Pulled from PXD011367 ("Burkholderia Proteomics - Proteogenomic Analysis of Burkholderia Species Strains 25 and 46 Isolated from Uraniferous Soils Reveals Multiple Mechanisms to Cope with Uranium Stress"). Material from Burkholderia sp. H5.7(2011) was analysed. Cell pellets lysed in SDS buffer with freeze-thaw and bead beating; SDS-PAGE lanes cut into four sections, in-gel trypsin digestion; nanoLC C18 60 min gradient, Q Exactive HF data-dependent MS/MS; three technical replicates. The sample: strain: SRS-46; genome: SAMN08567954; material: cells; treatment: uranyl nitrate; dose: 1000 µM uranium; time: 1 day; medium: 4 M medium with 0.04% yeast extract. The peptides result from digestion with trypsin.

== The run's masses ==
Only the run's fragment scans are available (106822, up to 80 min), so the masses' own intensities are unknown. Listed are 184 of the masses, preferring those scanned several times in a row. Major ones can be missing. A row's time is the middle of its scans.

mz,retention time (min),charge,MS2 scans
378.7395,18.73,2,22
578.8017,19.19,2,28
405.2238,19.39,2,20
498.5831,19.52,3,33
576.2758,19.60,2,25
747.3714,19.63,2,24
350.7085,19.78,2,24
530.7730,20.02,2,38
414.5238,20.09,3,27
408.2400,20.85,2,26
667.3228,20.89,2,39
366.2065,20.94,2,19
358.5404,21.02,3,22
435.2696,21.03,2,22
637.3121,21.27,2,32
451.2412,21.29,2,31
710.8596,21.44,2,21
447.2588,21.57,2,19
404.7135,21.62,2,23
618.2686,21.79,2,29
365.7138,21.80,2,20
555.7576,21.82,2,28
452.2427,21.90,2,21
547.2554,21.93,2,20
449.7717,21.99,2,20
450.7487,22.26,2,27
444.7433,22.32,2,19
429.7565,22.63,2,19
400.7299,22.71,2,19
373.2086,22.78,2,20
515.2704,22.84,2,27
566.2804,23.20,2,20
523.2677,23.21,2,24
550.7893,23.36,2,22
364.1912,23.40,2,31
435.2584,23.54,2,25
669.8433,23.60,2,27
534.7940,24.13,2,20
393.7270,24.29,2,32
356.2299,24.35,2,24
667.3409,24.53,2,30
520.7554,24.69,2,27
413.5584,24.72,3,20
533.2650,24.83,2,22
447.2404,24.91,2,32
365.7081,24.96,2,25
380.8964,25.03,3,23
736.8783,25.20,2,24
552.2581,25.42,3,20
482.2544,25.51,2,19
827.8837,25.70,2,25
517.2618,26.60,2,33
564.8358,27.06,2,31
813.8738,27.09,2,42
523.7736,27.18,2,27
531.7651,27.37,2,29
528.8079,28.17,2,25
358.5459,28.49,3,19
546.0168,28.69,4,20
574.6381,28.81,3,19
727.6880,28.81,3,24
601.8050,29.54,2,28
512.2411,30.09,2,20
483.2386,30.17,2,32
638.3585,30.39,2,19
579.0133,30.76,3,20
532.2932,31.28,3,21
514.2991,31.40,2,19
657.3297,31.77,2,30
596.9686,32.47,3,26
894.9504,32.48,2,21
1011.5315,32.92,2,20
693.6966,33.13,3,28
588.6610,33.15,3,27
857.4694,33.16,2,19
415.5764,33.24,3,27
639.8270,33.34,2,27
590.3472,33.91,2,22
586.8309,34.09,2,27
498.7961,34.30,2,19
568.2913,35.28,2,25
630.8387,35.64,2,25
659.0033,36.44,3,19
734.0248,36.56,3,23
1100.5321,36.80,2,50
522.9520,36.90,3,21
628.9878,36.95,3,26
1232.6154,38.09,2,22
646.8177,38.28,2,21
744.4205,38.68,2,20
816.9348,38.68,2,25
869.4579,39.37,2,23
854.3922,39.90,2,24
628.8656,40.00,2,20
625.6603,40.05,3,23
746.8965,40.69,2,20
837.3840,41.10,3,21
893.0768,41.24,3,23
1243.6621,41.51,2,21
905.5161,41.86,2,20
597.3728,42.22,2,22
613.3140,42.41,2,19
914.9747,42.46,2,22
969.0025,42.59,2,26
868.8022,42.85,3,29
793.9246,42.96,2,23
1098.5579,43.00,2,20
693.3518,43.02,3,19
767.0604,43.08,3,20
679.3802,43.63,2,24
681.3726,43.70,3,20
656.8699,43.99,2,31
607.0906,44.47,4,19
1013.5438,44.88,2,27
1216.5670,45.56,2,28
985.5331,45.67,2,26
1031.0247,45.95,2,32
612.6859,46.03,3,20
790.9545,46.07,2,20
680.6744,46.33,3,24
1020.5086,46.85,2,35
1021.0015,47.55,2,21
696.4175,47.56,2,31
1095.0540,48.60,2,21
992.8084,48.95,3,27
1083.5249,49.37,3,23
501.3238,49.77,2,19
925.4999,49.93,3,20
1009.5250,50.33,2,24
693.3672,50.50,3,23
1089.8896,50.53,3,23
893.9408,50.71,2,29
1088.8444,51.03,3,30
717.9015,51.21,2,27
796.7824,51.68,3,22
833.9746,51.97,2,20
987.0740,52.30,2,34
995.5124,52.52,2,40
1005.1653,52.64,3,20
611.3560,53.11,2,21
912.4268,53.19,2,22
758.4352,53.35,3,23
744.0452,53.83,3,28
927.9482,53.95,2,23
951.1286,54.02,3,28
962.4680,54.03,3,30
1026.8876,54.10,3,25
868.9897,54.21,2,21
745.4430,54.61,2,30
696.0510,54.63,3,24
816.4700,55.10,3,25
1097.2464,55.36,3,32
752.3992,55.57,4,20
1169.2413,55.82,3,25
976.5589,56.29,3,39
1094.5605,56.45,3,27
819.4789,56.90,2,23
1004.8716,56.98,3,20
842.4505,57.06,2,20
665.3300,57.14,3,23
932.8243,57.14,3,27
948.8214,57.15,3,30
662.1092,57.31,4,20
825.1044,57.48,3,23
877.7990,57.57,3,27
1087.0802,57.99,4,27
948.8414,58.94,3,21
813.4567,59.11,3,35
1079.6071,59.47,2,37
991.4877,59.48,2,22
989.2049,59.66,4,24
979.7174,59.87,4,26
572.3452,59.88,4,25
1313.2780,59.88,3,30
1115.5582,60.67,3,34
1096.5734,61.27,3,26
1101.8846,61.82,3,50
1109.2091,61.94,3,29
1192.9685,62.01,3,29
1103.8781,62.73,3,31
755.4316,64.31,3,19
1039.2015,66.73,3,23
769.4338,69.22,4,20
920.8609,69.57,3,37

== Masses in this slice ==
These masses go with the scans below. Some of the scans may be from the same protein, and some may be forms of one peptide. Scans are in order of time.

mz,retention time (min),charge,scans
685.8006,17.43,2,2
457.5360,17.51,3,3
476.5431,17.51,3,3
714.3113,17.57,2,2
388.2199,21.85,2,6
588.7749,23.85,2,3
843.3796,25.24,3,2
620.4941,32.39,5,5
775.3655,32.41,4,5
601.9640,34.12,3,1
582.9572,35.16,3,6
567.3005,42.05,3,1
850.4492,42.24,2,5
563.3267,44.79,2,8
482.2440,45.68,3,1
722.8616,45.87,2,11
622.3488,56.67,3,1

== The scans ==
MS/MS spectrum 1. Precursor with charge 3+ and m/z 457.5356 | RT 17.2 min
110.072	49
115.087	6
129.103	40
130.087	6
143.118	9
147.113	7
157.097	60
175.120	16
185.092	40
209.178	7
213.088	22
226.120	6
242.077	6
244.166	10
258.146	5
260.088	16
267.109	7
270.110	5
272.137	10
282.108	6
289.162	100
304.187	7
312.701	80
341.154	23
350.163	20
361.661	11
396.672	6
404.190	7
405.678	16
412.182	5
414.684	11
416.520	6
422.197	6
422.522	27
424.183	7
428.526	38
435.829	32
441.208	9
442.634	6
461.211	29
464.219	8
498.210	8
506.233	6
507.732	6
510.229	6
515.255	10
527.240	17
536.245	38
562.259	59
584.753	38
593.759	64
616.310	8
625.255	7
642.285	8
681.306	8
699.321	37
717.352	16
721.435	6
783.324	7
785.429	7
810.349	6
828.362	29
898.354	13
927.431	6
Peak annotations: y1 +R at 175.120; y2 +N at 289.162; y3 +D at 404.190; y4 +G at 461.211; y5 +T at 562.259; y6 +H at 699.321; y6^2 at 350.163; y7 +E at 828.362; y7^2 at 414.684; y8 +V at 927.431; y8^2 at 464.219; y9^2 +S at 507.732; y10^2 +G at 536.245; y11^2 +D at 593.759; y12^2 +P at 642.285; y12^3 at 428.526; b2 +SP at 185.092; y2-NH3 at 272.137; y6-H2O at 681.306; y6-H2O^2 at 341.154; y7-H2O at 810.349; y7-H2O^2 at 405.678; y10-H2O^2 at 527.240; y11-H2O^2 at 584.753; b3-H2O at 282.108; a2 at 157.097; internal PD at 213.088; internal DGS-H2O at 242.077; internal DGS at 260.088; internal EH at 267.109; internal PDG at 270.110; imm H at 110.072
Plausible peptides:
* SPDGSVEHTGDNR: 99%
From: Chemical-damaging agent resistance protein C (WJ33_12095, A0A108JAL7, Burkholderia ubonensis)

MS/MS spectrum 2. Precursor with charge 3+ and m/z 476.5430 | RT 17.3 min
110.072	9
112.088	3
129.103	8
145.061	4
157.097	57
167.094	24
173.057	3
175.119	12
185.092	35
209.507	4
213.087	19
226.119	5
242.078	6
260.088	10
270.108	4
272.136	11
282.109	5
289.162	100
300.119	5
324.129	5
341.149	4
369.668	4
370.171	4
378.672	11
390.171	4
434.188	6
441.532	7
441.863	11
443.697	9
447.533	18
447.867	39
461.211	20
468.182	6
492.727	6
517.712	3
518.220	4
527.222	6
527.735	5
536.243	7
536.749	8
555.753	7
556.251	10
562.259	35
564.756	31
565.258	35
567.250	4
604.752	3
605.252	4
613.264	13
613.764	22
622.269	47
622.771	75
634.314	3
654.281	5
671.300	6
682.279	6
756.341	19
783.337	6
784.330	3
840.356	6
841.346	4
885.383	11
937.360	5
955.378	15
Compared with scan 1, the neutral mass is about 57.02 Da heavier. Recurring here: scan 1's b2, y1, y2, y4 and y5. Moved by the same mass, divided by the ion's charge: that scan's y6 to 756.341, y6^2 to 378.672, y7 to 885.383, y8^2 to 492.727, y9^2 to 536.243.
Peak annotations: y1 +R at 175.119; y2 +N at 289.162; y4 +GD at 461.211; y5 +T at 562.259; y6 +H[Carbamidomethyl] at 756.341; y6^2 at 378.672; y7 +E at 885.383; y8^2 +V at 492.727; y9^2 +S at 536.243; y10^2 +G at 564.756; y11^2 +D at 622.269; y12^3 +P at 447.533; b2 +SP at 185.092; b3 +D at 300.119; y2-NH3 at 272.136; y6-H2O^2 at 369.668; y7-H2O^2 at 434.188; y9-NH3^2 at 527.735; y10-H2O^2 at 555.753; y11-H2O^2 at 613.264; b3-H2O at 282.109; a2 at 157.097; internal GS at 145.061; internal DG at 173.057; internal PD at 213.087; internal DGS-H2O at 242.078; internal DGS at 260.088; internal PDG at 270.108; internal EH[Carbamidomethyl] at 324.129; internal H[Carbamidomethyl]TGD at 468.182; imm H at 110.072; imm R-NH3 at 112.088; y9^2 M+1 at 536.749; y10^2 M+1 at 565.258
Plausible peptides:
* SPDGSVEH[Carbamidomethyl]TGDNR: 90%
From: Chemical-damaging agent resistance protein C (WJ33_12095, A0A108JAL7, Burkholderia ubonensis)

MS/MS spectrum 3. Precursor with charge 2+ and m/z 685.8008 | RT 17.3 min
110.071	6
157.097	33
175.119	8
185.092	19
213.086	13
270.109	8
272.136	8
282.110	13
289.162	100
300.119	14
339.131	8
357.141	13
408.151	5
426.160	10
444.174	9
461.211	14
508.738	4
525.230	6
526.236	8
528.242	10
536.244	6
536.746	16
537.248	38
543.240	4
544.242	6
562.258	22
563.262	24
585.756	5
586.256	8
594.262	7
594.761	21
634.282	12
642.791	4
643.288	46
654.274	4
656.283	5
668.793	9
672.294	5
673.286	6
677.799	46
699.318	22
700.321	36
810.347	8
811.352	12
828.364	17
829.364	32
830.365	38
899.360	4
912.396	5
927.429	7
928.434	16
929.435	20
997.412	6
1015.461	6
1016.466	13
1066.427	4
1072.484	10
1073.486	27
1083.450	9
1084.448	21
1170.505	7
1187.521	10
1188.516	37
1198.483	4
The same neutral mass as scan 1, at another charge and at about the same time. The peaks in common include that scan's y1, y2, y4, y5, y6, y7, y8 and y10^2.
Peak annotations: y1 +R at 175.119; y2 +N at 289.162; y4 +GD at 461.211; y5 +T at 562.258; y6 +H at 699.318; y7 +E at 828.364; y8 +V at 927.429; y10^2 +GS at 536.244; b2 +SP at 185.092; b3 +D at 300.119; b4 +G at 357.141; b5 +S at 444.174; b6 +V at 543.240; y2-NH3 at 272.136; y7-H2O at 810.347; b3-H2O at 282.110; b4-H2O at 339.131; b5-H2O at 426.160; b6-H2O at 525.230; b7-H2O at 654.274; a2 at 157.097; internal PDG at 270.109; imm H at 110.071
Plausible peptides:
* SPDGSVEHTGDNR: 99%
From: Chemical-damaging agent resistance protein C (WJ33_12095, A0A108JAL7, Burkholderia ubonensis)

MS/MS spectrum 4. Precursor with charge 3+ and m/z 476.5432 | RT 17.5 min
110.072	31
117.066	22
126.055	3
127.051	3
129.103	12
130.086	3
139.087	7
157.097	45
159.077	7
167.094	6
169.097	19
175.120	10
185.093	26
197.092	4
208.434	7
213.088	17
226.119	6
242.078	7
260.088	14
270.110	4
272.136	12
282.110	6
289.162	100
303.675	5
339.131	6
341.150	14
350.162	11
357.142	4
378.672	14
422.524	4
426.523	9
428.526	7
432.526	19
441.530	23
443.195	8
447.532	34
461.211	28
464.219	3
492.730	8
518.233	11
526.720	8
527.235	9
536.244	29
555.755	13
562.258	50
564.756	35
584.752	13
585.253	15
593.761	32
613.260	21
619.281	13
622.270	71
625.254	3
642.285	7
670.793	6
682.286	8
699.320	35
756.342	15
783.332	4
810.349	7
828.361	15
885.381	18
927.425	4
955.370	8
Peak annotations: y1 +R at 175.120; y2 +N at 289.162; y3 +D[Carbamidomethyl] at 461.211; y4 +G at 518.233; y5 +T at 619.281; y6 +H at 756.342; y6^2 at 378.672; y7 +E at 885.381; y7^2 at 443.195; y8^2 +V at 492.730; y9^2 +S at 536.244; y10^2 +G at 564.756; y11^2 +D at 622.270; y12^2 +P at 670.793; y12^3 at 447.532; b2 +SP at 185.093; b4 +DG at 357.142; y2-NH3 at 272.136; y9-H2O^2 at 527.235; y10-H2O^2 at 555.755; y11-H2O^2 at 613.260; b3-H2O at 282.110; b4-H2O at 339.131; a2 at 157.097; internal TG at 159.077; internal PD at 213.088; internal DGS-H2O at 242.078; internal DGS at 260.088; internal PDG at 270.110; internal PDGSVE at 585.253; imm H at 110.072
Plausible peptides:
* SPDGSVEHTGD[Carbamidomethyl]NR: 40%
* SPDGSVE[Carbamidomethyl]HTGDNR: 20%
* SPDGSVEH[Carbamidomethyl]TGDNR: 15%
These differ only in where the modification sits.
From: Chemical-damaging agent resistance protein C (WJ33_12095, A0A108JAL7, Burkholderia ubonensis), if the peptide is right

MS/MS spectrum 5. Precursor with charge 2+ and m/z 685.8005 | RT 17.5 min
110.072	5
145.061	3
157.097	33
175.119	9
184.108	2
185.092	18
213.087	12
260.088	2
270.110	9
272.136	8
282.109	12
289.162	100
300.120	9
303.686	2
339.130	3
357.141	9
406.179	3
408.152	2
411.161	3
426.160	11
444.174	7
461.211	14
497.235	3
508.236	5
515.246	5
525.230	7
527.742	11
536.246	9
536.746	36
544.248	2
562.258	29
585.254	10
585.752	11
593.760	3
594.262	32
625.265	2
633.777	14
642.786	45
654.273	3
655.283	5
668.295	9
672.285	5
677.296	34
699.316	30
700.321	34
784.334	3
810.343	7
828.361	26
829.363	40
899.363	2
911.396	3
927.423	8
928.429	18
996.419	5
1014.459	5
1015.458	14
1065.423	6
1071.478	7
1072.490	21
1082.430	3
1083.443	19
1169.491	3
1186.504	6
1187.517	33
The same precursor as scan 3 and at about the same time. The peaks in common include that scan's y1, y2, y4, y5, y6, y7, y8 and y10^2.
Peak annotations: y1 +R at 175.119; y2 +N at 289.162; y4 +GD at 461.211; y5 +T at 562.258; y6 +H at 699.316; y7 +E at 828.361; y8 +V at 927.423; y9 +S at 1014.459; y10 +G at 1071.478; y10^2 at 536.246; y11 +D at 1186.504; y11^2 at 593.760; b2 +SP at 185.092; b3 +D at 300.120; b4 +G at 357.141; b5 +S at 444.174; b7 +VE at 672.285; b11 at 1082.430; y2-NH3 at 272.136; y5-H2O at 544.248; y7-H2O at 810.343; y11-NH3 at 1169.491; y12-NH3^2 at 633.777; b3-H2O at 282.109; b4-H2O at 339.130; b5-H2O at 426.160; b6-H2O at 525.230; b7-H2O at 654.273; a2 at 157.097; internal GS at 145.061; internal PD at 213.087; internal DGS at 260.088; internal PDG at 270.110; internal HTGD at 411.161; internal PDGSVE at 585.254; imm H at 110.072
Plausible peptides:
* SPDGSVEHTGDNR: 99%
From: Chemical-damaging agent resistance protein C (WJ33_12095, A0A108JAL7, Burkholderia ubonensis)

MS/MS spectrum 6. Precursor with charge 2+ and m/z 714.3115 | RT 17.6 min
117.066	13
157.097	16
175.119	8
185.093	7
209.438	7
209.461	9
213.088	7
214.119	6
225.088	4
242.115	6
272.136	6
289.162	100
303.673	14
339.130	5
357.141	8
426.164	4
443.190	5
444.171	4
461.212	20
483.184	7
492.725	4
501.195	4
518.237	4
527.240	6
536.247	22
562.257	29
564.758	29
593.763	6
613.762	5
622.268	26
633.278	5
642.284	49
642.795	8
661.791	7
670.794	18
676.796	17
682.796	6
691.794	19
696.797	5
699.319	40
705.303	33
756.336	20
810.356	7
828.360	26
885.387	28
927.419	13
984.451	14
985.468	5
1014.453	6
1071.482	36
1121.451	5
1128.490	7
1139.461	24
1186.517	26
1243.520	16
Peak annotations: no ion series assigned
Plausible peptides: unknown

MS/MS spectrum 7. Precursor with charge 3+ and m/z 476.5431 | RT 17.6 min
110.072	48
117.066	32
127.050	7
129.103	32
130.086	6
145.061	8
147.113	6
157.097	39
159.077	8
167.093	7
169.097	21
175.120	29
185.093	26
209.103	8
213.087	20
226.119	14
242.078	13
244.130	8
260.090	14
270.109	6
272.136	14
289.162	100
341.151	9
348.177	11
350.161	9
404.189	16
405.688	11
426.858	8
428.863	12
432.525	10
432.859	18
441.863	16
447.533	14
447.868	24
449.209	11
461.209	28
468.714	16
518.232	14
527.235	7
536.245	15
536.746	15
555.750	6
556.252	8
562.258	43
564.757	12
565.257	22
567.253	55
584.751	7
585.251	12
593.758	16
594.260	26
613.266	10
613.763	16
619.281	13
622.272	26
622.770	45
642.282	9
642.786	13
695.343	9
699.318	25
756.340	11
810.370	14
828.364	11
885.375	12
Peak annotations: y1 +R at 175.120; y2 +N at 289.162; y3 +D at 404.189; y4 +G at 461.209; y5 +T at 562.258; y6 +H at 699.318; y6^2 at 350.161; y7 +E[Carbamidomethyl] at 885.375; y9^2 +SV at 536.245; y10^2 +G at 564.757; y11^2 +D at 622.272; y12^3 +P at 447.533; b2 +SP at 185.093; y2-NH3 at 272.136; y9-H2O^2 at 527.235; y10-H2O^2 at 555.750; y11-H2O^2 at 613.266; y11-NH3^2 at 613.763; a2 at 157.097; internal GS-CO at 117.066; internal GS-H2O at 127.050; internal GS at 145.061; internal TG at 159.077; internal PD at 213.087; internal GSV-H2O at 226.119; internal DGS-H2O at 242.078; internal GSV at 244.130; internal DGS at 260.090; internal PDG at 270.109; imm H at 110.072; y9^2 M+1 at 536.746; y10-H2O^2 M+1 at 556.252
Plausible peptides:
* SPDGSVE[Carbamidomethyl]HTGDNR: 35%
* [Carbamidomethyl]-SPDGSVEHTGDNR: 25%
* SPD[Carbamidomethyl]GSVEHTGDNR: 5%
These differ only in where the modification sits.
From: Chemical-damaging agent resistance protein C (WJ33_12095, A0A108JAL7, Burkholderia ubonensis), if the peptide is right

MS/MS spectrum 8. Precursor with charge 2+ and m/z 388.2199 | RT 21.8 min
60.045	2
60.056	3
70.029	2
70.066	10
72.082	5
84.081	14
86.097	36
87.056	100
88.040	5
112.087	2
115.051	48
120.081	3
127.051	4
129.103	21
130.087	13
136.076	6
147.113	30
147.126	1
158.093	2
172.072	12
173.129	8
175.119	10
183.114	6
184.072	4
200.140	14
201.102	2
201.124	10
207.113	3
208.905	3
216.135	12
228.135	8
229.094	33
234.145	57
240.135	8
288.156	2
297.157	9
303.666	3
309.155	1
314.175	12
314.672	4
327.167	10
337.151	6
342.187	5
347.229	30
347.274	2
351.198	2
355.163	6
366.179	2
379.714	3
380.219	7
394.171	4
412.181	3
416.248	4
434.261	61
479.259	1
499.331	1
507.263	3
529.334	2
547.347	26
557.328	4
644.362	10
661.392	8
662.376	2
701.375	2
Peak annotations: y1 +K at 147.113; y2 +S at 234.145; y3 +L at 347.229; y4 +S at 434.261; y5 +L at 547.347; y6 +N at 661.392; b2 +GG at 115.051; b3 +N at 229.094; y1-H2O at 129.103; y1-NH3 at 130.087; y2-H2O at 216.135; y4-H2O at 416.248; y5-H2O at 529.334; y6-NH3 at 644.362; y7-NH3^2 at 351.198; b5-NH3 at 412.181; a2 at 87.056; a3 at 201.102; internal GN at 172.072; internal LS-CO at 173.129; internal LS-H2O at 183.114; internal NL-CO at 200.140; internal LS at 201.124; internal NL at 228.135; internal SLS at 288.156; imm S at 60.045; imm K-NH3 at 84.081; imm L/I at 86.097
Plausible peptides:
* GGNLSLSK: 99%
From: Chemical-damaging agent resistance protein C (WJ33_12095, A0A108JAL7, Burkholderia ubonensis)

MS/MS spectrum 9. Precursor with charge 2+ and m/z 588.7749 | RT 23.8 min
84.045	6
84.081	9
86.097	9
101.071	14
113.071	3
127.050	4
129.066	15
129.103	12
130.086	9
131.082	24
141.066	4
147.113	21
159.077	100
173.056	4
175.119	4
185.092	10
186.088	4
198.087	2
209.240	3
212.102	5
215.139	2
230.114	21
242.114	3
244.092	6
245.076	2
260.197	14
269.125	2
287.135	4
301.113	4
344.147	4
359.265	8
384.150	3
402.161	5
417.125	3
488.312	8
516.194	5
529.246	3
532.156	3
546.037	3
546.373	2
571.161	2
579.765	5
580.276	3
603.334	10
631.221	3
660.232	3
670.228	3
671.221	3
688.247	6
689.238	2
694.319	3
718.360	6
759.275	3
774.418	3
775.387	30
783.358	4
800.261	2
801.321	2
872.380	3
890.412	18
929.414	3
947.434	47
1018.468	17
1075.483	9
Peak annotations: y1 +K at 147.113; y2 +I at 260.197; y3 +V at 359.265; y4 +E at 488.312; y5 +D at 603.334; y6 +D at 718.360; y7 +G at 775.387; y8 +D at 890.412; y9 +G at 947.434; y10 +A at 1018.468; y11 +G at 1075.483; b2 +TG at 159.077; b3 +A at 230.114; b4 +G at 287.135; b5 +D at 402.161; b8 +GDD at 689.238; y1-H2O at 129.103; y1-NH3 at 130.086; y9-H2O at 929.414; y11-H2O^2 at 529.246; b2-H2O at 141.066; b3-H2O at 212.102; b4-H2O at 269.125; b5-H2O at 384.150; b8-H2O at 671.221; a2 at 131.082; precursor-H2O^2 at 579.765; internal GA-CO at 101.071; internal GA at 129.066; internal GD at 173.056; internal GAG at 186.088; internal AGD at 244.092; internal DE at 245.076; internal GAGD at 301.113; internal DEV at 344.147; internal GDDE at 417.125; imm E-H2O at 84.045; imm K-NH3 at 84.081; imm L/I at 86.097
Plausible peptides:
* TGAGDGDDEVIK: 99%
From: Chemical-damaging agent resistance protein C (WJ33_12095, A0A108JAL7, Burkholderia ubonensis)

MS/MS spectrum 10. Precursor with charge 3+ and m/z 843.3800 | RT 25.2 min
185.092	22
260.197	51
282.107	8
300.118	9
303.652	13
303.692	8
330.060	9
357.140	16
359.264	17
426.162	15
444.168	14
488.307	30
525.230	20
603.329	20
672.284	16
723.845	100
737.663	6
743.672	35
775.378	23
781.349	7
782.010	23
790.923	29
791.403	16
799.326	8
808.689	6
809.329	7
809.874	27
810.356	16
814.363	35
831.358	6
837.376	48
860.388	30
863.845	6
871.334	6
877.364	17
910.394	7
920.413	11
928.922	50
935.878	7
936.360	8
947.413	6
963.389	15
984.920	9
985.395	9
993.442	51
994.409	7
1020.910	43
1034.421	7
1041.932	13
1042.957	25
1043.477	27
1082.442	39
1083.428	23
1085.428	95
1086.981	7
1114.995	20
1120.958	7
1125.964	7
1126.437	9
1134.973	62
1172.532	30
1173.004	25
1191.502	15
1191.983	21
Against scan 2, this peptide measures about 1100.51 Da heavier. Recurring here: scan 2's b2 and b3. Shifted by that mass, divided by the ion's charge: that scan's y6^2 to 928.922 (y18^2 here), y10^2 to 1114.995 (y22^2 here), y11^2 to 1172.532 (y23^2 here), y12^3 to 814.363 (y24^3 here).
Peak annotations: y2 +IK at 260.197; y3 +V at 359.264; y4 +E at 488.307; y5 +D at 603.329; y7 +GD at 775.378; y9 +GD at 947.413; y14^2 at 723.845; y15^2 +D at 781.349; y16^2 +G at 809.874; y17^2 +T at 860.388; y18^2 +H at 928.922; y19^2 +E at 993.442; y22^2 +GSV at 1114.995; y22^3 at 743.672; y23^2 +D at 1172.532; y23^3 at 782.010; y24^3 +P at 814.363; b2 +SP at 185.092; b3 +D at 300.118; b4 +G at 357.140; b5 +S at 444.168; b7 +VE at 672.284; b8 +H at 809.329; b9 +T at 910.394; b11 +GD at 1082.442; b18^2 at 877.364; b20^2 +GD at 963.389; b21^2 +D at 1020.910; b22^2 +E at 1085.428; b23^2 +V at 1134.973; b24^2 +I at 1191.502; y18-NH3^2 at 920.413; y19-NH3^2 at 984.920; b3-H2O at 282.107; b5-H2O at 426.162; b6-H2O at 525.230; b23-H2O^2 at 1125.964; b23-NH3^2 at 1126.437; precursor-H2O^3 at 837.376
Plausible peptides:
* SPDGSVEHTGDNRTGAGDGDDEVIK: 99%
From: Chemical-damaging agent resistance protein C (WJ33_12095, A0A108JAL7, Burkholderia ubonensis)

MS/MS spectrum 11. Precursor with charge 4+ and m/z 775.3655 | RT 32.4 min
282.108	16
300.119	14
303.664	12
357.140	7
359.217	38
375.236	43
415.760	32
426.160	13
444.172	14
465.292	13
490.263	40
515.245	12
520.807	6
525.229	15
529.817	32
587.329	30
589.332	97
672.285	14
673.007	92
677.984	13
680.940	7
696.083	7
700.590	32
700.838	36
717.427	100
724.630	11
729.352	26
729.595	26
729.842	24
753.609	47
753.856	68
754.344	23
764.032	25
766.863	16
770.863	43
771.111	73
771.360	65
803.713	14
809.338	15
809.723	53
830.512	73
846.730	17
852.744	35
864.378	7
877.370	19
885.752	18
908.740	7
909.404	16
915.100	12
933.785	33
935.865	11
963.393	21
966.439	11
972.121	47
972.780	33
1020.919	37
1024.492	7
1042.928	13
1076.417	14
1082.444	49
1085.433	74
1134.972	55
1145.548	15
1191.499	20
Against scan 10, the neutral mass is about 570.31 Da heavier. The peaks in common include that scan's b8, b11, b18^2, b20^2, b21^2, b22^2, b23^2 and b24^2. Shifted by that mass, divided by the ion's charge: scan 10's y2 to 830.512 (y7 here), y17^2 to 1145.548 (y22^2 here), y22^3 to 933.785 (y27^3 here), y23^3 to 972.121 (y28^3 here).
Peak annotations: y3 +LSR at 375.236; y4 +D at 490.263; y5 +V at 589.332; y6 +K at 717.427; y6^2 at 359.217; y7 +I at 830.512; y7^2 at 415.760; y8^2 +V at 465.292; y9^2 +E at 529.817; y10^2 +D at 587.329; y19^3 at 673.007; y22^2 +TGD at 1145.548; y22^3 at 764.032; y23^3 +H at 809.723; y24^3 +E at 852.744; y25^3 +V at 885.752; y27^3 +GS at 933.785; y27^4 at 700.590; y28^3 +D at 972.121; y29^4 +P at 753.609; b3 +SPD at 300.119; b4 +G at 357.140; b5 +S at 444.172; b7 +VE at 672.285; b8 +H at 809.338; b11 +TGD at 1082.444; b18^2 at 877.370; b20^2 +GD at 963.393; b21^2 +D at 1020.919; b21^3 at 680.940; b22^2 +E at 1085.433; b23^2 +V at 1134.972; b24^2 +I at 1191.499; b27^3 +KVD at 908.740; y9-H2O^2 at 520.807; b3-H2O at 282.108; b5-H2O at 426.160; b6-H2O at 525.229; b22-H2O^2 at 1076.417; precursor-H2O^4 at 770.863; precursor-NH3^4 at 771.111; y27^4 M+1 at 700.838; y29^4 M+1 at 753.856; precursor-NH3^4 M+1 at 771.360
Plausible peptides:
* SPDGSVEHTGDNRTGAGDGDDEVIKVDLSR: 99%
From: Chemical-damaging agent resistance protein C (WJ33_12095, A0A108JAL7, Burkholderia ubonensis)

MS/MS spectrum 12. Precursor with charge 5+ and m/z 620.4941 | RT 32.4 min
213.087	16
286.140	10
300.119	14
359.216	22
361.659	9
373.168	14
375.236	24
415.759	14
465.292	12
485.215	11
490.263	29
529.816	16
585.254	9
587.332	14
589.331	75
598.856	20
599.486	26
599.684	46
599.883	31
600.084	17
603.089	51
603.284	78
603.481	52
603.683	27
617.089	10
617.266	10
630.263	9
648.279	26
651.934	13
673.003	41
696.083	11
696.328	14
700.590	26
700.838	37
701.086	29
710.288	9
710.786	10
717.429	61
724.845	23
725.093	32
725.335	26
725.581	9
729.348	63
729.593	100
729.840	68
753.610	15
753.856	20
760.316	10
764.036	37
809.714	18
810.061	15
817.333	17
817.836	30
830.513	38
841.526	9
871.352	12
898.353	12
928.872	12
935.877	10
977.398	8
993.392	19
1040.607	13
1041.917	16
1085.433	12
Same neutral mass as scan 11, in a different charge state and at about the same time. Recurring here: that scan's y7, y7^2, y8^2, y9^2, y10^2, y19^3, y22^3 and y23^3.
Peak annotations: y3 +LSR at 375.236; y4 +D at 490.263; y5 +V at 589.331; y6 +K at 717.429; y6^2 at 359.216; y7 +I at 830.513; y7^2 at 415.759; y8^2 +V at 465.292; y9^2 +E at 529.816; y10^2 +D at 587.332; y19^3 at 673.003; y22^3 +TGD at 764.036; y23^3 +H at 809.714; y29^5 at 603.089; b3 +SPD at 300.119; b14^3 at 485.215; b18^3 at 585.254; b22^2 at 1085.433; y9-H2O at 1040.607; precursor-NH3^5 at 617.089; y29^5 M+1 at 603.284; y29^5 M+2 at 603.481; y29^5 M+3 at 603.683
Plausible peptides:
* SPDGSVEHTGDNRTGAGDGDDEVIKVDLSR: 90%
From: Chemical-damaging agent resistance protein C (WJ33_12095, A0A108JAL7, Burkholderia ubonensis)

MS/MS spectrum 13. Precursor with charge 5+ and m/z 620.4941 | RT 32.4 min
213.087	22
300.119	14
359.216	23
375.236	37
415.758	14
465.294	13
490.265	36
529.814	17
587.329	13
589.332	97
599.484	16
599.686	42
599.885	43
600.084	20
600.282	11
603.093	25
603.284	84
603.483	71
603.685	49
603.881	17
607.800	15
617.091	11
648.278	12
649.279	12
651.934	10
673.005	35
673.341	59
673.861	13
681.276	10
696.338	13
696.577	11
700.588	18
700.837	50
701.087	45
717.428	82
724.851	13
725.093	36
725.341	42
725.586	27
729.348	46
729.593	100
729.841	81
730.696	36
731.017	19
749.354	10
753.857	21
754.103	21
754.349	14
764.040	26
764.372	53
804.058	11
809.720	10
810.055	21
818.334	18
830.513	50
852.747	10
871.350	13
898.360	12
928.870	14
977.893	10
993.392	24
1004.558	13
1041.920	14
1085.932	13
Same precursor as scan 12 and at about the same time. The peaks in common include scan 12's y7, y7^2, y8^2, y9^2, y10^2, y19^3, y22^3 and y23^3.
Peak annotations: y3 +LSR at 375.236; y4 +D at 490.265; y5 +V at 589.332; y6 +K at 717.428; y6^2 at 359.216; y7 +I at 830.513; y7^2 at 415.758; y8^2 +V at 465.294; y9^2 +E at 529.814; y10^2 +D at 587.329; y19^3 at 673.005; y22^3 +TGD at 764.040; y23^3 +H at 809.720; y24^3 +E at 852.747; b3 +SPD at 300.119; precursor-NH3^5 at 617.091; y19^3 M+1 at 673.341; y22^3 M+1 at 764.372; y23^3 M+1 at 810.055
Plausible peptides:
* SPDGSVEHTGDNRTGAGDGDDEVIKVDLSR: 90%
From: Chemical-damaging agent resistance protein C (WJ33_12095, A0A108JAL7, Burkholderia ubonensis)

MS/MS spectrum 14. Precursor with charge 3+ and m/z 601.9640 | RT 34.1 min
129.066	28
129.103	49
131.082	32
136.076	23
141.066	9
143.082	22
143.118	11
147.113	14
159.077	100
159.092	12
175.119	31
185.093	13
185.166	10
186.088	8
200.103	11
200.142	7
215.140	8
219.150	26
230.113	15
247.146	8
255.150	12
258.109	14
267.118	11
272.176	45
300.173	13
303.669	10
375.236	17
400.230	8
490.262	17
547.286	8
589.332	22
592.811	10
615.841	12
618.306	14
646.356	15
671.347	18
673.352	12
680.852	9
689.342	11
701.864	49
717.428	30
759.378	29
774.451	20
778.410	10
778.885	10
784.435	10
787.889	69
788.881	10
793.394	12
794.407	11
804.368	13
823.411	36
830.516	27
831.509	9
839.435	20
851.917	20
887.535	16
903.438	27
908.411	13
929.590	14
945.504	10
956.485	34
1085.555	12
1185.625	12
Peak annotations: y1 +R at 175.119; y3 +LS at 375.236; y4 +D at 490.262; y5 +V at 589.332; y6 +K at 717.428; y7 +I at 830.516; y10^2 +DE[Carbamidomethyl]V at 615.841; y11^2 +D at 673.352; y12^2 +G at 701.864; y13^2 +D at 759.378; y14^2 +G at 787.889; y15^2 +A at 823.411; y16^2 +G at 851.917; b2 +TG at 159.077; b3 +A at 230.113; y14-H2O^2 at 778.885; b2-H2O at 141.066; a2 at 131.082; internal GA at 129.066; internal GAG at 186.088
Plausible peptides:
* TGAGDGDDE[Carbamidomethyl]VIKVDLSR: 35%
* TGAGDGDD[Carbamidomethyl]EVIKVDLSR: 30%
These differ only in where the modification sits.
From: Chemical-damaging agent resistance protein C (WJ33_12095, A0A108JAL7, Burkholderia ubonensis), if the peptide is right

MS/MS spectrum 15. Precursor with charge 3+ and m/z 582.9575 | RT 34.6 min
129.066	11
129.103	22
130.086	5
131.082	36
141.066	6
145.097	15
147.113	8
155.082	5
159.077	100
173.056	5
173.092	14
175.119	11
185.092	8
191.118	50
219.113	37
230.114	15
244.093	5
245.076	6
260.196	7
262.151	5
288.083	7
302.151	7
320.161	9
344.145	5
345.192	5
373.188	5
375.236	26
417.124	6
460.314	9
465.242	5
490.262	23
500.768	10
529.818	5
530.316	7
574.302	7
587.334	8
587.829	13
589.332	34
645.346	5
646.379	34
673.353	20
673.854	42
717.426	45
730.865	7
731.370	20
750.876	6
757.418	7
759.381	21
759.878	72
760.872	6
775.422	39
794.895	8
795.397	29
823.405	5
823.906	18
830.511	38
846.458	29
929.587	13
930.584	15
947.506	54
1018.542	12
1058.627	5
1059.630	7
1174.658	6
Compared with scan 9, this peptide measures about 570.32 Da heavier. Recurring here: that scan's b2 and b3. Moved by the same mass: that scan's y1 to 717.426 (y6 here), y2 to 830.511 (y7 here), y3 to 929.587 (y8 here), y4 to 1058.627 (y9 here).
Peak annotations: y1 +R at 175.119; y2 +S at 262.151; y3 +L at 375.236; y4 +D at 490.262; y5 +V at 589.332; y6 +K at 717.426; y7 +I at 830.511; y8 +V at 929.587; y9 +E at 1058.627; y9^2 at 529.818; y10^2 +D at 587.334; y12^2 +GD at 673.353; y13^2 +D at 730.865; y14^2 +G at 759.381; y15^2 +A at 794.895; y16^2 +G at 823.405; b2 +TG at 159.077; b3 +A at 230.114; b2-H2O at 141.066; a2 at 131.082; internal AGD at 244.093; internal DGD at 288.083; internal DEV at 344.145; internal GDDE at 417.124; y8 M+1 at 930.584
Plausible peptides:
* TGAGDGDDEVIKVDLSR: 99%
From: Chemical-damaging agent resistance protein C (WJ33_12095, A0A108JAL7, Burkholderia ubonensis)
Another precursor seems to contribute: FATAEGESLLK (2+, m/z 583.31): y1 at 147.113; b2 at 219.113; y2 at 260.196; b3 at 320.161; y4 at 460.314; y6 at 646.379; y7 at 775.422; y8 at 846.458; y9 at 947.506; y10 at 1018.542

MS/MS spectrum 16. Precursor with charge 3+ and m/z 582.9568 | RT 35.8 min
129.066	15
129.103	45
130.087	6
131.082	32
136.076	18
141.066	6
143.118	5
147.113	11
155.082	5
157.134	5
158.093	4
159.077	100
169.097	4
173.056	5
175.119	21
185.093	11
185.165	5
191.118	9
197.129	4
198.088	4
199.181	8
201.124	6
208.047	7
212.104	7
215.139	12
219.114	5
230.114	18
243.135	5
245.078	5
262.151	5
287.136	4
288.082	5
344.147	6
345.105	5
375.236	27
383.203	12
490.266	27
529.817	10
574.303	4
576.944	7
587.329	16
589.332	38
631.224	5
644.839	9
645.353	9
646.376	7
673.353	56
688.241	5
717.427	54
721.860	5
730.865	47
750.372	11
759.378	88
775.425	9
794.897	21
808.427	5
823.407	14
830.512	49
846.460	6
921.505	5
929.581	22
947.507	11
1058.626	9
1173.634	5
Same precursor as scan 15. The peaks in common include scan 15's y9, y9^2, y10^2, y12^2, y13^2, y14^2, y15^2 and y16^2.
Peak annotations: y1 +R at 175.119; y2 +S at 262.151; y3 +L at 375.236; y4 +D at 490.266; y5 +V at 589.332; y6 +K at 717.427; y7 +I at 830.512; y8 +V at 929.581; y9 +E at 1058.626; y9^2 at 529.817; y10^2 +D at 587.329; y11^2 +D at 644.839; y12^2 +G at 673.353; y13^2 +D at 730.865; y14^2 +G at 759.378; y15^2 +A at 794.897; y16^2 +G at 823.407; b2 +TG at 159.077; b3 +A at 230.114; b4 +G at 287.136; y1-NH3 at 158.093; y13-H2O^2 at 721.860; y14-H2O^2 at 750.372; b2-H2O at 141.066; b3-H2O at 212.104; a2 at 131.082; internal GA at 129.066; internal GD at 173.056; internal LS at 201.124; internal DE at 245.078; internal DGD at 288.082; internal DEV at 344.147; internal GDGD at 345.105
Plausible peptides:
* TGAGDGDDEVIKVDLSR: 99%
From: Chemical-damaging agent resistance protein C (WJ33_12095, A0A108JAL7, Burkholderia ubonensis)
Another precursor seems to contribute: FATAEGESLLK (2+, m/z 583.31): y1 at 147.113; b2 at 219.114; y6 at 646.376; y7 at 775.425; y8 at 846.460; y9 at 947.507

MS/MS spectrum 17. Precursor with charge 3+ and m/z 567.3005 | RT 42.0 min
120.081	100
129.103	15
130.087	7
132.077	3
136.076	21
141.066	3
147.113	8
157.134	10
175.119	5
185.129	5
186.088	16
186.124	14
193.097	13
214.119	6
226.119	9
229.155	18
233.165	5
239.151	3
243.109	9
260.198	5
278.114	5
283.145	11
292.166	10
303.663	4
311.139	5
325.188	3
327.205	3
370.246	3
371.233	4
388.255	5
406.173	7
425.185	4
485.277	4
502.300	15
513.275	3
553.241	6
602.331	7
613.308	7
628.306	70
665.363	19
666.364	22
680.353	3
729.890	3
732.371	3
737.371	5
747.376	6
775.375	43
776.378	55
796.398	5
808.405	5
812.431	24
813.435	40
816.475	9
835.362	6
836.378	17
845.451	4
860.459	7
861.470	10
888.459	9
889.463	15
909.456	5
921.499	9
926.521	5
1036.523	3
Peak annotations: y1 +K at 147.113; y2 +L at 260.198; y3 +Q at 388.255; y4 +N at 502.300; y5 +Y at 665.363; y6 +F at 812.431; b5 at 513.275; b6 +D at 628.306; b7 +F at 775.375; b8 +I at 888.459; y1-H2O at 129.103; y1-NH3 at 130.087; y3-H2O at 370.246; y3-NH3 at 371.233; y4-NH3 at 485.277; b2-NH3 at 239.151; a7 at 747.376; a8 at 860.459; internal NQ at 243.109; internal YN at 278.114; internal FY-CO at 283.145; internal FY at 311.139; internal YNQ at 406.173; internal FYN at 425.185; internal FYNQ at 553.241; imm F at 120.081; imm Y at 136.076
Plausible peptides:
* VRGD[Methyl]ADFIFYNQLK: 65%
* VRGDAD[Methyl]FIFYNQLK: 15%
* VR[Methyl]GDADFIFYNQLK: 5%
These differ only in where the modification sits.
From: Chemical-damaging agent resistance protein C (WJ33_12095, A0A108JAL7, Burkholderia ubonensis)

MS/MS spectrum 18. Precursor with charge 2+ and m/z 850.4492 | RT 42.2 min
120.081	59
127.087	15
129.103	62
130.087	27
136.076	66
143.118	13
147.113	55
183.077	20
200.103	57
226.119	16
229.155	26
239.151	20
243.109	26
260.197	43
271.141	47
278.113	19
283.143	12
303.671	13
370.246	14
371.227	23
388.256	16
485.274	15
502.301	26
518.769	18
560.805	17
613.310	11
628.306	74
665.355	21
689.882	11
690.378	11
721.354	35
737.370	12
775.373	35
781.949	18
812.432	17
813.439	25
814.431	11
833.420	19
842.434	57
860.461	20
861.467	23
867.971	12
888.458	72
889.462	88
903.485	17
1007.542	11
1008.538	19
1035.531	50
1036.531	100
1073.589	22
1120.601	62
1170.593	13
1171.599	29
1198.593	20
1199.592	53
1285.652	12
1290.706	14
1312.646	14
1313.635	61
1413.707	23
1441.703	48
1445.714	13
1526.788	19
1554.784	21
Peak annotations: no ion series assigned
Plausible peptides: no peptide assigned

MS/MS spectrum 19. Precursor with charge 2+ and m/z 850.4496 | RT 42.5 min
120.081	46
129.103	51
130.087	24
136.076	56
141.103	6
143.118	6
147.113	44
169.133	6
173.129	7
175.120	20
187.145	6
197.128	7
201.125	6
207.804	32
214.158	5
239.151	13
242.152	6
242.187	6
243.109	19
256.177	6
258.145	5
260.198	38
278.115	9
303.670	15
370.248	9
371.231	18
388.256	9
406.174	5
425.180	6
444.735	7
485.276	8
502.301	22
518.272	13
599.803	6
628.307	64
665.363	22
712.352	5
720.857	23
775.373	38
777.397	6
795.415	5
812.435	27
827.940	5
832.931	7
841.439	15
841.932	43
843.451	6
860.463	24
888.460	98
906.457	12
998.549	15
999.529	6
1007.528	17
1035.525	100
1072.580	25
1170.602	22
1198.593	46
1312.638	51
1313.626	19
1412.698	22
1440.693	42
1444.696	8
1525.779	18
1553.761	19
Peak annotations: no ion series assigned
Plausible peptides: no confident match

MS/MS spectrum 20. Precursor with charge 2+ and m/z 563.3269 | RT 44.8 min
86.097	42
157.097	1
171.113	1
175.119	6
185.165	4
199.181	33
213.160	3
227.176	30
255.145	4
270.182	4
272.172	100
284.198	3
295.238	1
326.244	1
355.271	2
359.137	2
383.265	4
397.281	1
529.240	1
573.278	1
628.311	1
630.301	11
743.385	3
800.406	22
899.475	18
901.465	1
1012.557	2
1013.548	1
Peak annotations: y1 +R at 175.119; y2 +P at 272.172; y4 +WD at 573.278; y5 +G at 630.301; y6 +L at 743.385; y7 +G at 800.406; y8 +V at 899.475; y9 +L at 1012.557; b2 +IL at 227.176; b3 +V at 326.244; b4 +G at 383.265; y2-NH3 at 255.145; a2 at 199.181; a4 at 355.271; internal VG at 157.097; internal GL at 171.113; internal LV-CO at 185.165; internal LV at 213.160; internal LVG at 270.182; internal GWD at 359.137; imm L/I at 86.097
Plausible peptides:
* ILVGLGWDPR: 99%
From: Chemical-damaging agent resistance protein C (WJ33_12095, A0A108JAL7, Burkholderia ubonensis)

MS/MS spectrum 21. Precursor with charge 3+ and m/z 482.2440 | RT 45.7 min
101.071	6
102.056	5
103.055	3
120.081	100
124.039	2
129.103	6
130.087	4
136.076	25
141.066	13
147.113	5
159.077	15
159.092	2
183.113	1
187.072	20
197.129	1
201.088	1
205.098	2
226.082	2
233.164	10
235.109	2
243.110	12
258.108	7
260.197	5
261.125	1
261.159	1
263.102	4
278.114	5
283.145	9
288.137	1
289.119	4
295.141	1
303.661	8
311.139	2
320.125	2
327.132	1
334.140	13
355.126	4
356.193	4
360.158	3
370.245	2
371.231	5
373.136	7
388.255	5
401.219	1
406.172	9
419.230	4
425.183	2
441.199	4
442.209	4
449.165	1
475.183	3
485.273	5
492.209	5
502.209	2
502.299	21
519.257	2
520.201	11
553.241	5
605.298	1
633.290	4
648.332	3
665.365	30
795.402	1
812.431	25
Peak annotations: no ion series assigned
Plausible peptides: no confident match

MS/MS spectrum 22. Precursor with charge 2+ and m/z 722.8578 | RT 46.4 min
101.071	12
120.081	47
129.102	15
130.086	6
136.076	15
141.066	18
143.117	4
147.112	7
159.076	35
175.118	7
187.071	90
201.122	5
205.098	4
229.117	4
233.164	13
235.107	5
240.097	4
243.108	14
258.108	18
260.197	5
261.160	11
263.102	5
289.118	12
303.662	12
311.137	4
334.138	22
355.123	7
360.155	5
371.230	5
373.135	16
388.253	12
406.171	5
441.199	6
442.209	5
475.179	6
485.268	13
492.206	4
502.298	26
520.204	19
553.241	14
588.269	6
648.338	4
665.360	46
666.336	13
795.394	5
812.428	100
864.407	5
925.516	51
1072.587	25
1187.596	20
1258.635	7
Peak annotations: no ion series assigned
Plausible peptides: unassigned

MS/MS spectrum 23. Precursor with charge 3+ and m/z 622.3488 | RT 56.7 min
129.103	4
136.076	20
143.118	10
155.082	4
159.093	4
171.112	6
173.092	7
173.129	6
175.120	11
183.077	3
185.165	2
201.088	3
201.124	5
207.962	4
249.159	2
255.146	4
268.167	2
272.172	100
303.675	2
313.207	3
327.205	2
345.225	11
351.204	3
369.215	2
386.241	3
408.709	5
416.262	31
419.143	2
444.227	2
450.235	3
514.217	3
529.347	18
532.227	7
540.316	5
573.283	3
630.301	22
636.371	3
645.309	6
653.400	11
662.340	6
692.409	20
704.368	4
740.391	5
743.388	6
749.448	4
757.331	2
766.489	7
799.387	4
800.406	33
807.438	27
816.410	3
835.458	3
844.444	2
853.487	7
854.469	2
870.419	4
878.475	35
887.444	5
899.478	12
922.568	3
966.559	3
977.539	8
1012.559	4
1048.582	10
Compared with scan 20, this peptide measures about 739.39 Da heavier. The peaks in common include scan 20's y1, y2, y4, y5, y6, y7, y8 and y9. Moved by the same mass: that scan's b2 to 966.559 (b9 here).
Peak annotations: y1 +R at 175.120; y2 +P at 272.172; y4 +WD at 573.283; y5 +G at 630.301; y6 +L at 743.388; y7 +G at 800.406; y8 +V at 899.478; y8^2 at 450.235; y9 +L at 1012.559; b2 +EA at 201.088; b7 at 740.391; b8 +I at 853.487; b9 +L at 966.559; y2-NH3 at 255.146; b2-H2O at 183.077; b8-H2O at 835.458; a2 at 173.092; internal GL-CO at 143.118; internal PG at 155.082; internal GL at 171.112; internal PGL at 268.167; internal VGLG at 327.205; internal PGLT at 369.215; internal LTK[Carbamyl] at 386.241; internal PGLTK[Carbamyl] at 540.316; internal PGLTK[Carbamyl]I at 653.400; imm W at 159.093
Plausible peptides:
* EAPGLTK[Carbamyl]ILVGLGWDPR: 85%
From: Chemical-damaging agent resistance protein C (WJ33_12095, A0A108JAL7, Burkholderia ubonensis)

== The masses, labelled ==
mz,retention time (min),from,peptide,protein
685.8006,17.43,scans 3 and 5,SPDGSVEHTGDNR,Chemical-damaging agent resistance protein C (A0A108JAL7)
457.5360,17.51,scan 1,SPDGSVEHTGDNR,Chemical-damaging agent resistance protein C (A0A108JAL7)
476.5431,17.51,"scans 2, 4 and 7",SPDGSVEH[Carbamidomethyl]TGDNR,Chemical-damaging agent resistance protein C (A0A108JAL7)
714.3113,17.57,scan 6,unknown,-
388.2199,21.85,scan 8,GGNLSLSK,Chemical-damaging agent resistance protein C (A0A108JAL7)
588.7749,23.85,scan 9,TGAGDGDDEVIK,Chemical-damaging agent resistance protein C (A0A108JAL7)
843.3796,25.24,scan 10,SPDGSVEHTGDNRTGAGDGDDEVIK,Chemical-damaging agent resistance protein C (A0A108JAL7)
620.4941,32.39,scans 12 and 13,SPDGSVEHTGDNRTGAGDGDDEVIKVDLSR,Chemical-damaging agent resistance protein C (A0A108JAL7)
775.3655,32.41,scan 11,SPDGSVEHTGDNRTGAGDGDDEVIKVDLSR,Chemical-damaging agent resistance protein C (A0A108JAL7)
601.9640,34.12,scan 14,TGAGDGDDE[Carbamidomethyl]VIKVDLSR (only a guess),"Chemical-damaging agent resistance protein C (A0A108JAL7), if the peptide is right"
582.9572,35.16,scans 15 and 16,TGAGDGDDEVIKVDLSR,Chemical-damaging agent resistance protein C (A0A108JAL7)
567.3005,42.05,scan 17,VRGD[Methyl]ADFIFYNQLK (site uncertain),Chemical-damaging agent resistance protein C (A0A108JAL7)
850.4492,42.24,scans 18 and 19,unknown,-
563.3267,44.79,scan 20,ILVGLGWDPR,Chemical-damaging agent resistance protein C (A0A108JAL7)
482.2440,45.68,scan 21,unknown,-
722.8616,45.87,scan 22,unknown,-
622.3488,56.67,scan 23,EAPGLTK[Carbamyl]ILVGLGWDPR,Chemical-damaging agent resistance protein C (A0A108JAL7)

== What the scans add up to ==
- Scans 1, 2, 3, 5, 8, 9, 10, 11, 12, 13, 15, 16, 17, 20 and 23: 9 peptides of Chemical-damaging agent resistance protein C (WJ33_12095, A0A108JAL7, Burkholderia ubonensis). These scans cover residues 8-32 and 54-97 of its 191 residues. Scans 4, 7 and 14 may belong here too.